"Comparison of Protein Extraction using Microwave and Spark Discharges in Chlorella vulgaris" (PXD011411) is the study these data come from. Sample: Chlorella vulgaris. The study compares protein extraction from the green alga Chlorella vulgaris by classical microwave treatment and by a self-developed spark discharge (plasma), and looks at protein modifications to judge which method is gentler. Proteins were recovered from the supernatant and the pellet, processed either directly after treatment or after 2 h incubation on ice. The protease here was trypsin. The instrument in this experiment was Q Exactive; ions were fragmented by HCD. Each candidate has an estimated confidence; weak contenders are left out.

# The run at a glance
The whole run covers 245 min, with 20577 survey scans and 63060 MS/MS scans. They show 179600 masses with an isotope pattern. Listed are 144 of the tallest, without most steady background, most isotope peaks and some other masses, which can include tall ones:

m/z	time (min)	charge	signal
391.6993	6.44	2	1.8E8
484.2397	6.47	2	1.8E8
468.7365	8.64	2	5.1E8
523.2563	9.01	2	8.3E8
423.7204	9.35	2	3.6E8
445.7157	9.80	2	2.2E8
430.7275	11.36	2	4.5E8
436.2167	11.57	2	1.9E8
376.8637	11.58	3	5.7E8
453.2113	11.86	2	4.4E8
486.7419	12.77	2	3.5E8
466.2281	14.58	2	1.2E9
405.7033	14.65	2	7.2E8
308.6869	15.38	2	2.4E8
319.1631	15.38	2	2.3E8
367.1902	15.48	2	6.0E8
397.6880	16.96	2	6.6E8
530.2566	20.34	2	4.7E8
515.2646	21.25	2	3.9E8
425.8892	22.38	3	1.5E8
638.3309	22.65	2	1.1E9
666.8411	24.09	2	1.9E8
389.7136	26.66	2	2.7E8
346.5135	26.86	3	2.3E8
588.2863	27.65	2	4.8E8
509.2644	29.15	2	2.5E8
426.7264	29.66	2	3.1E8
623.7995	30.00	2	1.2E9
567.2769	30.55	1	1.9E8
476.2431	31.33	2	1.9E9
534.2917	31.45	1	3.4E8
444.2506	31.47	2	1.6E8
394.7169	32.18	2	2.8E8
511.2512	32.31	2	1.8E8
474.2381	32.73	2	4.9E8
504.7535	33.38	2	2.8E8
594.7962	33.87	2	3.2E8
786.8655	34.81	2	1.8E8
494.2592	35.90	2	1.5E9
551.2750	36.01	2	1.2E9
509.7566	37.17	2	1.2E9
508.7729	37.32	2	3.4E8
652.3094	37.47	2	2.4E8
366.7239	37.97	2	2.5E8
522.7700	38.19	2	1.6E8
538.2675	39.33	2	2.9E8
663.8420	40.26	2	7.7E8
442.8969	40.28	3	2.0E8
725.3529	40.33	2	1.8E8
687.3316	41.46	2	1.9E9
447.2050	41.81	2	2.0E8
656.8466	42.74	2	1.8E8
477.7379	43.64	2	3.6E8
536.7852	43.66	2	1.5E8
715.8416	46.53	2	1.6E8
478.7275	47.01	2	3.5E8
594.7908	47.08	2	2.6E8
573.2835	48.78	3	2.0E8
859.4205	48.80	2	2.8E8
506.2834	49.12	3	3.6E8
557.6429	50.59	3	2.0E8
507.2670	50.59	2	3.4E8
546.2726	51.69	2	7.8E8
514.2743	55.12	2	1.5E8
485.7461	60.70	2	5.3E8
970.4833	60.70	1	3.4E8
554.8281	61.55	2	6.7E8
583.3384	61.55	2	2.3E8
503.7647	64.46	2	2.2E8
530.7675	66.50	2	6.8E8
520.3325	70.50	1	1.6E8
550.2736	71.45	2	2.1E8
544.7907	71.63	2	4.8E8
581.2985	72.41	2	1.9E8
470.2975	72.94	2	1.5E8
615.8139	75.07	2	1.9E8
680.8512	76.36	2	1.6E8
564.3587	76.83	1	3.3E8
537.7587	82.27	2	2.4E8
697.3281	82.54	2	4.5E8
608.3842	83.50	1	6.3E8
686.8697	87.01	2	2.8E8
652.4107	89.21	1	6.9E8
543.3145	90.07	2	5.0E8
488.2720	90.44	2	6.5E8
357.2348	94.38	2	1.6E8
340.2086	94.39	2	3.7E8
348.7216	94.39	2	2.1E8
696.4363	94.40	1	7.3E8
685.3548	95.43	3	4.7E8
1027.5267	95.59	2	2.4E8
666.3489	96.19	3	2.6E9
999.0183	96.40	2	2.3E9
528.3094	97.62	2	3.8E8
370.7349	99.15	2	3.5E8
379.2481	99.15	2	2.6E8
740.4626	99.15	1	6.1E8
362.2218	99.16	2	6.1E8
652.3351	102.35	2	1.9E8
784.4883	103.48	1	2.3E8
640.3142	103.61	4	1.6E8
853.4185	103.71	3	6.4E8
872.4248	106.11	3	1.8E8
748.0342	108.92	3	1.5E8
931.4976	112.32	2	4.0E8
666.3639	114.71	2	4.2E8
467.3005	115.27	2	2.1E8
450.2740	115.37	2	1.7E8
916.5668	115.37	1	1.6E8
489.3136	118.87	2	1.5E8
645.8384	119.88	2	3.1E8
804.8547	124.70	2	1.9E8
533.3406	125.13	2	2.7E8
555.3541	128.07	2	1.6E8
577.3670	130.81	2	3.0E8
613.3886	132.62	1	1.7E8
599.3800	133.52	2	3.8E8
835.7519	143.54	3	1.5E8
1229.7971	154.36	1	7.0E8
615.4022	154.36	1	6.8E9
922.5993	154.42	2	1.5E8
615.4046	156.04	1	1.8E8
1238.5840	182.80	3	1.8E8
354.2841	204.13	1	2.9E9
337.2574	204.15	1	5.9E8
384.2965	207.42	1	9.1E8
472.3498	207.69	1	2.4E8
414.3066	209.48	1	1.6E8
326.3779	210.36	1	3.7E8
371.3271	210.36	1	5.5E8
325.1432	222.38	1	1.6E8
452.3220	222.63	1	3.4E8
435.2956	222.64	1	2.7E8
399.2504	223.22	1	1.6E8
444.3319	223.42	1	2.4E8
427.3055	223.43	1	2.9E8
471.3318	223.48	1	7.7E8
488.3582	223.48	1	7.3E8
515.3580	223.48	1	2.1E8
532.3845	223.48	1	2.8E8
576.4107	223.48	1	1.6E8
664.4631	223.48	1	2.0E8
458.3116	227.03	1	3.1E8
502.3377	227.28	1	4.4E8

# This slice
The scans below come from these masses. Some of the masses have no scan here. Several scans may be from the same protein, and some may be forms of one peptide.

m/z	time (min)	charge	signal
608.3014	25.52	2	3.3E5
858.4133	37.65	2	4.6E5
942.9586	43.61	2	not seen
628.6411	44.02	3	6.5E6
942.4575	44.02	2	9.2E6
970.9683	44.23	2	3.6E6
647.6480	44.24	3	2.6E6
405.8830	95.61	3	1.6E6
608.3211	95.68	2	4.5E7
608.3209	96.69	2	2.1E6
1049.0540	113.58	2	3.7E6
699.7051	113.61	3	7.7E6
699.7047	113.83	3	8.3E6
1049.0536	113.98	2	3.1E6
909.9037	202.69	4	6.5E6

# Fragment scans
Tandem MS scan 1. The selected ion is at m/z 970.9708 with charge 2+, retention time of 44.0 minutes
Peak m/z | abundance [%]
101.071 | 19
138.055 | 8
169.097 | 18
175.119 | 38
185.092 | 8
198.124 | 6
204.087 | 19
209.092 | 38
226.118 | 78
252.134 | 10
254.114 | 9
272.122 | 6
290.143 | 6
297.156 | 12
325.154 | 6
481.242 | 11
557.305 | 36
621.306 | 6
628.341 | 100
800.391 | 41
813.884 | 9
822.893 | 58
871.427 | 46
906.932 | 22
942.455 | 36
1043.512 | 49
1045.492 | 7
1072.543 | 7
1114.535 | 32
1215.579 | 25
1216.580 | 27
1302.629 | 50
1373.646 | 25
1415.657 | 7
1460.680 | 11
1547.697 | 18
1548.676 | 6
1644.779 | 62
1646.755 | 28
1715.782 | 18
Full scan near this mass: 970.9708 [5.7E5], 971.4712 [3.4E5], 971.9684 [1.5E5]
Likeliest peptide: [Carbamidomethyl]-APAPSSASTATAAGDAPAVDR
Reliability: 85%
Interpreted peaks:
101.071 a(1)
169.097 int. PA
175.119 y(1)
185.092 int. PS
198.124 a(2)
226.118 b(2)
254.114 int. PSS-H2O
272.122 int. PSS
290.143 y(2)
297.156 b(3)
481.242 b(5)
557.305 y(5)
621.306 b(7)-H2O
628.341 y(6)
800.391 y(8)
813.884 y(18)-H2O++
822.893 y(18)++
871.427 y(9)
906.932 y(20)++
942.455 y(10)
1043.512 y(11)
1114.535 y(12)
1215.579 y(13)
1216.580 y(13) isotope
1302.629 y(14)
1373.646 y(15)
1460.680 y(16)
1644.779 y(18)

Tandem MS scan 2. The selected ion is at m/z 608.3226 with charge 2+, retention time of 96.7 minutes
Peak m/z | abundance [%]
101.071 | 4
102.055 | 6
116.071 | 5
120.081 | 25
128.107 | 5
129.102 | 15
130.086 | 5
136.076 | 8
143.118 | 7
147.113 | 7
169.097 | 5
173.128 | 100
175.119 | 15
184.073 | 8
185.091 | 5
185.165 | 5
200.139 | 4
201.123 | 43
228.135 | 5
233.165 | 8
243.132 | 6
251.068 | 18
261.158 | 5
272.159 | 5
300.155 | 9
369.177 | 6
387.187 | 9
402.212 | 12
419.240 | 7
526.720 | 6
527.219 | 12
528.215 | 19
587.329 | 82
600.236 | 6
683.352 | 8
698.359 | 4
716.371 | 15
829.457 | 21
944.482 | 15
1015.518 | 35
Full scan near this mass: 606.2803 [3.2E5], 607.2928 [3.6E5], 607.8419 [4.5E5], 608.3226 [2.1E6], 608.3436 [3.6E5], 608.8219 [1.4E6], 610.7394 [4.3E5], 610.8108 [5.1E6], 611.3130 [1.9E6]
Likeliest peptide: SIADLEPAPFR
Reliability: 99%
Interpreted peaks:
102.055 immonium E
120.081 immonium F
169.097 int. PA
173.128 a(2)
175.119 y(1)
201.123 b(2)
243.132 int. LE
272.159 b(3)
300.155 int. IAD
369.177 b(4)-H2O
387.187 b(4)
402.212 y(3)-NH3
419.240 y(3)
587.329 y(5)
698.359 y(6)-H2O
716.371 y(6)
829.457 y(7)
944.482 y(8)
1015.518 y(9)

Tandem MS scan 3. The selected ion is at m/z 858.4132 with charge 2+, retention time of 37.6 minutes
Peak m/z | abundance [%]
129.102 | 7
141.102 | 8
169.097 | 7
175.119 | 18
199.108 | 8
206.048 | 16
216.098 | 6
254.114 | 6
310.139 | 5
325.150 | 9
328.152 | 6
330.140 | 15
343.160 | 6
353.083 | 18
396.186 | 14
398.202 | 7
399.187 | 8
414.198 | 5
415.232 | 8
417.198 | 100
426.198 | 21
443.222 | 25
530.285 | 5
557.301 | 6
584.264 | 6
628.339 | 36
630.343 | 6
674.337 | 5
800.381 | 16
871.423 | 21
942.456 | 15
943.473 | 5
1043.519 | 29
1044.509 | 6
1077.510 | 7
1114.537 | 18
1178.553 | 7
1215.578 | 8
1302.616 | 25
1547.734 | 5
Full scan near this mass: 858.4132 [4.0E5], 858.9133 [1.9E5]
Against scan 1, this peptide measures about 225.12 Da lighter. The peaks in common include scan 1's y(6), y(8), y(9), y(10), y(11), y(12), y(13) and y(14).
Likeliest peptide: APSSASTATAAGDAPAVDR
Reliability: 99%
Interpreted peaks:
141.102 a(2)
169.097 b(2)
175.119 y(1)
325.150 b(4)-H2O
343.160 b(4)
396.186 b(5)-H2O
414.198 b(5)
443.222 y(4)-NH3
557.301 y(5)
584.264 b(7)-H2O
628.339 y(6)
800.381 y(8)
871.423 y(9)
942.456 y(10)
1043.519 y(11)
1114.537 y(12)
1215.578 y(13)
1302.616 y(14)
1547.734 y(17)

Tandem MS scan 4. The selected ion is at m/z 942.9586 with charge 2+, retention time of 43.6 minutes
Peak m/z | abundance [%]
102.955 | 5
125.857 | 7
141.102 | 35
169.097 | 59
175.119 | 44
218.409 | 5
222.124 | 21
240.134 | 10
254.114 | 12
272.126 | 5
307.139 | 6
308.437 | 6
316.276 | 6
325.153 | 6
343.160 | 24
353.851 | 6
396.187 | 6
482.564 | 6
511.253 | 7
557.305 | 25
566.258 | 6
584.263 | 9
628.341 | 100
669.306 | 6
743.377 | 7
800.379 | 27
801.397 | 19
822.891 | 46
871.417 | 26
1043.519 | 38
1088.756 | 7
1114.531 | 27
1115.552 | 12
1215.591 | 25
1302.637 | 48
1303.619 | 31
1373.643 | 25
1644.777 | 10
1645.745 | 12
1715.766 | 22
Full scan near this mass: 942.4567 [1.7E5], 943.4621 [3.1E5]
Likeliest peptide: APAPSSASTATAAGDAPAVDR via the M+1 peak
Reliability: 99%
Interpreted peaks:
141.102 a(2)
169.097 b(2)
175.119 y(1)
222.124 b(3)-H2O
240.134 b(3)
254.114 int. PSS-H2O
272.126 int. PSS
343.160 int. APSS
511.253 b(6)
557.305 y(5)
628.341 y(6)
743.377 y(7)
800.379 y(8)
822.891 y(18)++
871.417 y(9)
1043.519 y(11)
1114.531 y(12)
1215.591 y(13)
1302.637 y(14)
1373.643 y(15)
1644.777 y(18)

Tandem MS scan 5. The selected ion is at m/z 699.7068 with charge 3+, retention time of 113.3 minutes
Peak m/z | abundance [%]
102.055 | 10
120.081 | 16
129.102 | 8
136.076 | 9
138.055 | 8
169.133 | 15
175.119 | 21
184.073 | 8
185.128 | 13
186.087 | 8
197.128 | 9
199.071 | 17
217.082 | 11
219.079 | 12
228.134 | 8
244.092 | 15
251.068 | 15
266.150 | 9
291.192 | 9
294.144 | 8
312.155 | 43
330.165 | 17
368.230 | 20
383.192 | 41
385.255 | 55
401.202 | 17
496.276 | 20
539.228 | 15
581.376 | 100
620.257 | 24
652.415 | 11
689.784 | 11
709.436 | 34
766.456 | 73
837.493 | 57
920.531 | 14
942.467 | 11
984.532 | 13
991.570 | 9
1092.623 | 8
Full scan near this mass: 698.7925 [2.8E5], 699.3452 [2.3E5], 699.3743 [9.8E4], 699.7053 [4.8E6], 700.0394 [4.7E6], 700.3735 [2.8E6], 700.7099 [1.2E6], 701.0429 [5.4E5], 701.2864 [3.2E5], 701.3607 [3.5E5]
Likeliest peptide: ESLALLNEATAM[Oxidation]AGGAPVPIR
Reliability: 99%
Interpreted peaks:
102.055 a(1)
169.133 int. PV-CO
175.119 y(1)
185.128 int. LA
186.087 int. AGG
197.128 int. PV
199.071 b(2)-H2O
217.082 b(2)
219.079 int. AM[Oxidation]
228.134 int. LN
244.092 int. NE
291.192 y(5)++
312.155 b(3)-H2O
330.165 b(3)
368.230 y(3)-NH3
383.192 b(4)-H2O
385.255 y(3)
401.202 b(4)
496.276 b(5)-H2O
581.376 y(5)
652.415 y(6)
709.436 y(7)
766.456 y(8)
837.493 y(9)
920.531 y(10)-CH4SO
984.532 y(10)
991.570 y(11)-CH4SO

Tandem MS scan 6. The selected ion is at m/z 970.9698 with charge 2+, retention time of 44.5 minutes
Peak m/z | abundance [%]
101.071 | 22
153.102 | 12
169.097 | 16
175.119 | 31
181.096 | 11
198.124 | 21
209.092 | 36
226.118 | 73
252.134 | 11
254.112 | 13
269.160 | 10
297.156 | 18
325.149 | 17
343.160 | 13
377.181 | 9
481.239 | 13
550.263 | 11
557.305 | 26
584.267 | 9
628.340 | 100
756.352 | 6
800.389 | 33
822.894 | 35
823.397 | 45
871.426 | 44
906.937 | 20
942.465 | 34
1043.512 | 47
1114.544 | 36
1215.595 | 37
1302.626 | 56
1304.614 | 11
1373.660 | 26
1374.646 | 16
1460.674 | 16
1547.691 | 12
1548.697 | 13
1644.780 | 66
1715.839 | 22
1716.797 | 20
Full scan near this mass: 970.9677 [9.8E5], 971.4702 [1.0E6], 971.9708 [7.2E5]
Same precursor as scan 1. Shared peaks include that scan's y(11), y(12), y(13), y(14), y(15), y(18), y(18)++ and y(20)++.
Likeliest peptide: [Carbamidomethyl]-APAPSSASTATAAGDAPAVDR
Reliability: 80%
Interpreted peaks:
101.071 a(1)
169.097 int. PA
175.119 y(1)
198.124 a(2)
226.118 b(2)
269.160 a(3)
297.156 b(3)
343.160 int. APSS
481.239 b(5)
550.263 b(6)-H2O
557.305 y(5)
628.340 y(6)
800.389 y(8)
822.894 y(18)++
823.397 y(18)++ isotope
871.426 y(9)
906.937 y(20)++
942.465 y(10)
1043.512 y(11)
1114.544 y(12)
1215.595 y(13)
1302.626 y(14)
1373.660 y(15)
1644.780 y(18)

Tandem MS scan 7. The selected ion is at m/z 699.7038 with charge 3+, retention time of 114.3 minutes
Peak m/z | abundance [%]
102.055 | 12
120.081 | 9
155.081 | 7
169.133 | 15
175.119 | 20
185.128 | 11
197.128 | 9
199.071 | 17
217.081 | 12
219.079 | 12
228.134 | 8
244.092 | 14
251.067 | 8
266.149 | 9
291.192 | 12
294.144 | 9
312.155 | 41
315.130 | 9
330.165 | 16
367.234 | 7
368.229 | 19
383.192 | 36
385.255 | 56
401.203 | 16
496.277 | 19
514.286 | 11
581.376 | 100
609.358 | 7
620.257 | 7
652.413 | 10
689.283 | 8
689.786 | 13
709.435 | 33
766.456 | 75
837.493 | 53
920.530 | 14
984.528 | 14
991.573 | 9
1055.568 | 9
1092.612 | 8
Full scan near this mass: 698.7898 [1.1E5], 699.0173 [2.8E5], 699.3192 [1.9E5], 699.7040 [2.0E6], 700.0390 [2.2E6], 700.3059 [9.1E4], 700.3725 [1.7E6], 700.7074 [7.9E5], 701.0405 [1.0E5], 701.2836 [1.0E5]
The same precursor as scan 5. Recurring here: that scan's y(3), y(5), y(5)++, y(6), y(7), y(8), y(9) and y(10).
Likeliest peptide: ESLALLNEATAM[Oxidation]AGGAPVPIR
Reliability: 99%
Interpreted peaks:
102.055 a(1)
169.133 int. PV-CO
175.119 y(1)
185.128 int. LA
197.128 int. PV
199.071 b(2)-H2O
217.081 b(2)
219.079 int. AM[Oxidation]
228.134 int. LN
244.092 int. NE
291.192 y(5)++
312.155 b(3)-H2O
315.130 int. NEA
330.165 b(3)
368.229 y(3)-NH3
383.192 b(4)-H2O
385.255 y(3)
401.203 b(4)
496.277 b(5)-H2O
514.286 b(5)
581.376 y(5)
609.358 b(6)-H2O
652.413 y(6)
709.435 y(7)
766.456 y(8)
837.493 y(9)
920.530 y(10)-CH4SO
984.528 y(10)
991.573 y(11)-CH4SO
1055.568 y(11)
1092.612 y(12)-CH4SO

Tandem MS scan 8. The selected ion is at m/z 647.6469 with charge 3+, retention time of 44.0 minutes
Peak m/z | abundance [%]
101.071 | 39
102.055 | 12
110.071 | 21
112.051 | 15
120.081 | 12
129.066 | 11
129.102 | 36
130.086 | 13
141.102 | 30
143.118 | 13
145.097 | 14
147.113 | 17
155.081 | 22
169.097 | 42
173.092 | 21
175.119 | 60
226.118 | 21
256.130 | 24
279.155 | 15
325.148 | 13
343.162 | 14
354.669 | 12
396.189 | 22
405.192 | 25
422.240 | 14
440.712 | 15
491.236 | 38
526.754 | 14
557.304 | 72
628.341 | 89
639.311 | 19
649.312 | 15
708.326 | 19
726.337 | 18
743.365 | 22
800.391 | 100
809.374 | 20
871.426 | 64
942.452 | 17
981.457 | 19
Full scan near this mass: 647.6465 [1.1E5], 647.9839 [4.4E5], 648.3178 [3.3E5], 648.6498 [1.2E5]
The same neutral mass as scan 1, in a different charge state and at about the same time. The peaks in common include that scan's b(2), y(1), y(5), y(6), y(8) and y(9).
Likeliest peptide: [Carbamidomethyl]-APAPSSASTATAAGDAPAVDR
Reliability: 70%
Interpreted peaks:
101.071 a(1)
129.066 b(1)
141.102 int. PA-CO
145.097 int. TA-CO
155.081 int. TA-H2O
169.097 int. PA
173.092 int. TA
175.119 y(1)
226.118 b(2)
256.130 int. APS
279.155 y(5)++
343.162 int. APSS
557.304 y(5)
628.341 y(6)
639.311 b(7)
708.326 b(8)-H2O
726.337 b(8)
743.365 y(7)
800.391 y(8)
809.374 b(9)-H2O
871.426 y(9)
981.457 b(11)-H2O

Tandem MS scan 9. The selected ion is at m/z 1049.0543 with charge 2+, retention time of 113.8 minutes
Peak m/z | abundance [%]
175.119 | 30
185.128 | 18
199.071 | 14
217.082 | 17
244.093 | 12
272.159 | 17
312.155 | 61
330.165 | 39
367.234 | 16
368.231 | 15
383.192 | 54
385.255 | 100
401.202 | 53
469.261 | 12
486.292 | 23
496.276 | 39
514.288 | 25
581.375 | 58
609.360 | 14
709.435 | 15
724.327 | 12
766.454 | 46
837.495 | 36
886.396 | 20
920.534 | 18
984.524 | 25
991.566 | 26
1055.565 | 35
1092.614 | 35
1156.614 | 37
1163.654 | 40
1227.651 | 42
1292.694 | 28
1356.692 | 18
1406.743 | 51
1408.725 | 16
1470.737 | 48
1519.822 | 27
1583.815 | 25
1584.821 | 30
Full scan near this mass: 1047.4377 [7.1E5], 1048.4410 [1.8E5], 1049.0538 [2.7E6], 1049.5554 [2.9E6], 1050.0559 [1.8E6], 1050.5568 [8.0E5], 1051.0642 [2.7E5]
Same neutral mass as scan 7, at another charge and at about the same time. The peaks in common include scan 7's y(1), y(3), y(5), y(7), y(8), y(9), y(10) and y(11).
Likeliest peptide: ESLALLNEATAM[Oxidation]AGGAPVPIR
Reliability: 99%
Interpreted peaks:
175.119 y(1)
185.128 int. LA
199.071 b(2)-H2O
217.082 b(2)
244.093 int. NE
272.159 int. SLA
312.155 b(3)-H2O
330.165 b(3)
368.231 y(3)-NH3
383.192 b(4)-H2O
385.255 y(3)
401.202 b(4)
486.292 a(5)
496.276 b(5)-H2O
514.288 b(5)
581.375 y(5)
609.360 b(6)-H2O
709.435 y(7)
766.454 y(8)
837.495 y(9)
920.534 y(10)-CH4SO
984.524 y(10)
991.566 y(11)-CH4SO
1055.565 y(11)
1092.614 y(12)-CH4SO
1156.614 y(12)
1163.654 y(13)-CH4SO
1227.651 y(13)
1292.694 y(14)-CH4SO
1356.692 y(14)
1406.743 y(15)-CH4SO
1470.737 y(15)
1519.822 y(16)-CH4SO
1583.815 y(16)
1584.821 y(16) isotope

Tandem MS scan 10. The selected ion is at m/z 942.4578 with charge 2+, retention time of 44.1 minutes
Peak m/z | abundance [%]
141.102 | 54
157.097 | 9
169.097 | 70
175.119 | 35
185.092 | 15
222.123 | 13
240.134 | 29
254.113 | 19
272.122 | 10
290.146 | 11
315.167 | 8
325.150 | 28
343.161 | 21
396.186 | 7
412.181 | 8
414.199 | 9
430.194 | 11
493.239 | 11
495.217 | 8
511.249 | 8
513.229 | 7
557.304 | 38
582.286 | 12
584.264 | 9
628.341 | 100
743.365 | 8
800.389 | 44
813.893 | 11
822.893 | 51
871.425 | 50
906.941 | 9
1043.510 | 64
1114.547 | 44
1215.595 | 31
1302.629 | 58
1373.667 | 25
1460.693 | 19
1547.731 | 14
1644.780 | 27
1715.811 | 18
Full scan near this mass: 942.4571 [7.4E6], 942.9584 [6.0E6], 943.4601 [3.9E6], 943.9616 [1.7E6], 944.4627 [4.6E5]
Compared with scan 1, the neutral mass is about 57.03 Da lighter. Recurring here: scan 1's y(12), y(13), y(14), y(15), y(16), y(18), y(18)++ and y(20)++. Shifted by that mass: that scan's b(2) to 169.097, b(3) to 240.134.
Likeliest peptide: APAPSSASTATAAGDAPAVDR
Reliability: 99%
Interpreted peaks:
141.102 a(2)
157.097 int. PS-CO
169.097 b(2)
175.119 y(1)
185.092 int. PS
222.123 b(3)-H2O
240.134 b(3)
254.113 int. PSS-H2O
272.122 int. PSS
290.146 y(2)
315.167 int. ATAA
343.161 int. APSS
430.194 int. PSSAS
493.239 b(6)-H2O
511.249 b(6)
557.304 y(5)
582.286 b(7)
628.341 y(6)
743.365 y(7)
800.389 y(8)
813.893 y(18)-H2O++
822.893 y(18)++
871.425 y(9)
906.941 y(20)++
1043.510 y(11)
1114.547 y(12)
1215.595 y(13)
1302.629 y(14)
1373.667 y(15)
1460.693 y(16)
1547.731 y(17)
1644.780 y(18)
1715.811 y(19)

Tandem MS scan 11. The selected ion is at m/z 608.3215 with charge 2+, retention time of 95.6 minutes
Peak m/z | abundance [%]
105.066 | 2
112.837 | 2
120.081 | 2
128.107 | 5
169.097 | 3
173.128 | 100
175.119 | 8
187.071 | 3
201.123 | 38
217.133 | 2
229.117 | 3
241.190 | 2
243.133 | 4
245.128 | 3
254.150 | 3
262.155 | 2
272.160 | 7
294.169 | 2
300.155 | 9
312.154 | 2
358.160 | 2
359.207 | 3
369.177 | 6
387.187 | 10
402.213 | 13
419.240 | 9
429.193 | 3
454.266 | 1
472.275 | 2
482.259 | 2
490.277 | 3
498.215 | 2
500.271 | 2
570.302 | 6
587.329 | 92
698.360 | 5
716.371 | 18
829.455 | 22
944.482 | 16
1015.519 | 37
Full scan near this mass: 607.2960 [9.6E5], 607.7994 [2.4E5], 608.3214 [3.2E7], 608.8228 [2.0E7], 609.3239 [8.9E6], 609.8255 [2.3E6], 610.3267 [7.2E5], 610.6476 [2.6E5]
The same precursor as scan 2. The peaks in common include that scan's b(4), y(1), y(3), y(5), y(6), y(7), y(8) and y(9).
Likeliest peptide: SIADLEPAPFR
Reliability: 99%
Interpreted peaks:
120.081 immonium F
169.097 int. PA
173.128 a(2)
175.119 y(1)
187.071 int. AD
201.123 b(2)
217.133 int. PF-CO
229.117 int. DL
243.133 int. LE
245.128 int. PF
254.150 b(3)-H2O
272.160 b(3)
294.169 y(5)++
300.155 int. IAD
358.160 int. DLE
369.177 b(4)-H2O
387.187 b(4)
402.213 y(3)-NH3
419.240 y(3)
472.275 a(5)
482.259 b(5)-H2O
490.277 y(4)
500.271 b(5)
570.302 y(5)-NH3
587.329 y(5)
698.360 y(6)-H2O
716.371 y(6)
829.455 y(7)
944.482 y(8)
1015.519 y(9)

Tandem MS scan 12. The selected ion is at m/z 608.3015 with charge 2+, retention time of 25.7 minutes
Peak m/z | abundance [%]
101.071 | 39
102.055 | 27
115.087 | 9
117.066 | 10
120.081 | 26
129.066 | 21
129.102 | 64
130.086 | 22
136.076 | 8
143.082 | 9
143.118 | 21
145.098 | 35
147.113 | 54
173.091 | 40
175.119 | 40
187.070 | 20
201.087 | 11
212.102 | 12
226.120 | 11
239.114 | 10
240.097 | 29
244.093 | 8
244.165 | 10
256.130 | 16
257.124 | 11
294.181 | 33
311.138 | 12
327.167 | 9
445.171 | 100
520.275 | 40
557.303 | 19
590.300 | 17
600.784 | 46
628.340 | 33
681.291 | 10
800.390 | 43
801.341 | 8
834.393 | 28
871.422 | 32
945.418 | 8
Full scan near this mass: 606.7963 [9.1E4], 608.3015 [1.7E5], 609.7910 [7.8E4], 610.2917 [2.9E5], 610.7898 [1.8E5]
Against scan 3, the neutral mass is about 500.22 Da lighter. Shared peaks include scan 3's y(1), y(5), y(6), y(8) and y(9).
Likeliest peptide: TATAAGDAPAVDR
Reliability: 99%
Interpreted peaks:
145.098 a(2)
173.091 b(2)
175.119 y(1)
244.093 int. AGD
256.130 b(3)-H2O
327.167 b(4)-H2O
557.303 y(5)
628.340 y(6)
800.390 y(8)
871.422 y(9)

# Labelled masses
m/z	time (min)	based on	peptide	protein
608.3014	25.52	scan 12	TATAAGDAPAVDR	Uncharacterized protein (A0A9D4YSZ8)
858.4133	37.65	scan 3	APSSASTATAAGDAPAVDR	Uncharacterized protein (A0A9D4YSZ8)
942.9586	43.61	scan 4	APAPSSASTATAAGDAPAVDR via the M+1 peak	Uncharacterized protein (A0A9D4YSZ8)
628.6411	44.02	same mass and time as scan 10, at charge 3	APAPSSASTATAAGDAPAVDR	Uncharacterized protein (A0A9D4YSZ8)
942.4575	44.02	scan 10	APAPSSASTATAAGDAPAVDR	Uncharacterized protein (A0A9D4YSZ8)
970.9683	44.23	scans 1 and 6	[Carbamidomethyl]-APAPSSASTATAAGDAPAVDR	Uncharacterized protein (A0A9D4YSZ8)
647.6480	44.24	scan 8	[Carbamidomethyl]-APAPSSASTATAAGDAPAVDR (uncertain)	Uncharacterized protein (A0A9D4YSZ8), if the peptide is right
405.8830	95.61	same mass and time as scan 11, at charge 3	SIADLEPAPFR	Uncharacterized protein (A0A9D4YSZ8)
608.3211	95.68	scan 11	SIADLEPAPFR	Uncharacterized protein (A0A9D4YSZ8)
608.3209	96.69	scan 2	SIADLEPAPFR	Uncharacterized protein (A0A9D4YSZ8)
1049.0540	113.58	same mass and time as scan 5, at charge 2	ESLALLNEATAM[Oxidation]AGGAPVPIR	Uncharacterized protein (A0A9D4YSZ8)
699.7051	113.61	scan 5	ESLALLNEATAM[Oxidation]AGGAPVPIR	Uncharacterized protein (A0A9D4YSZ8)
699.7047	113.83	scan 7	ESLALLNEATAM[Oxidation]AGGAPVPIR	Uncharacterized protein (A0A9D4YSZ8)
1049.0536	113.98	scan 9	ESLALLNEATAM[Oxidation]AGGAPVPIR	Uncharacterized protein (A0A9D4YSZ8)
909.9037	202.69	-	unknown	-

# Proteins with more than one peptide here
- Scans 1, 2, 3, 4, 5, 7, 9, 10, 11 and 12: 5 peptides of Uncharacterized protein (D9Q98_008180, A0A9D4YSZ8). These scans cover residues 277-297 and 312-343 of its 764 residues. Scans 6 and 8 may belong here too.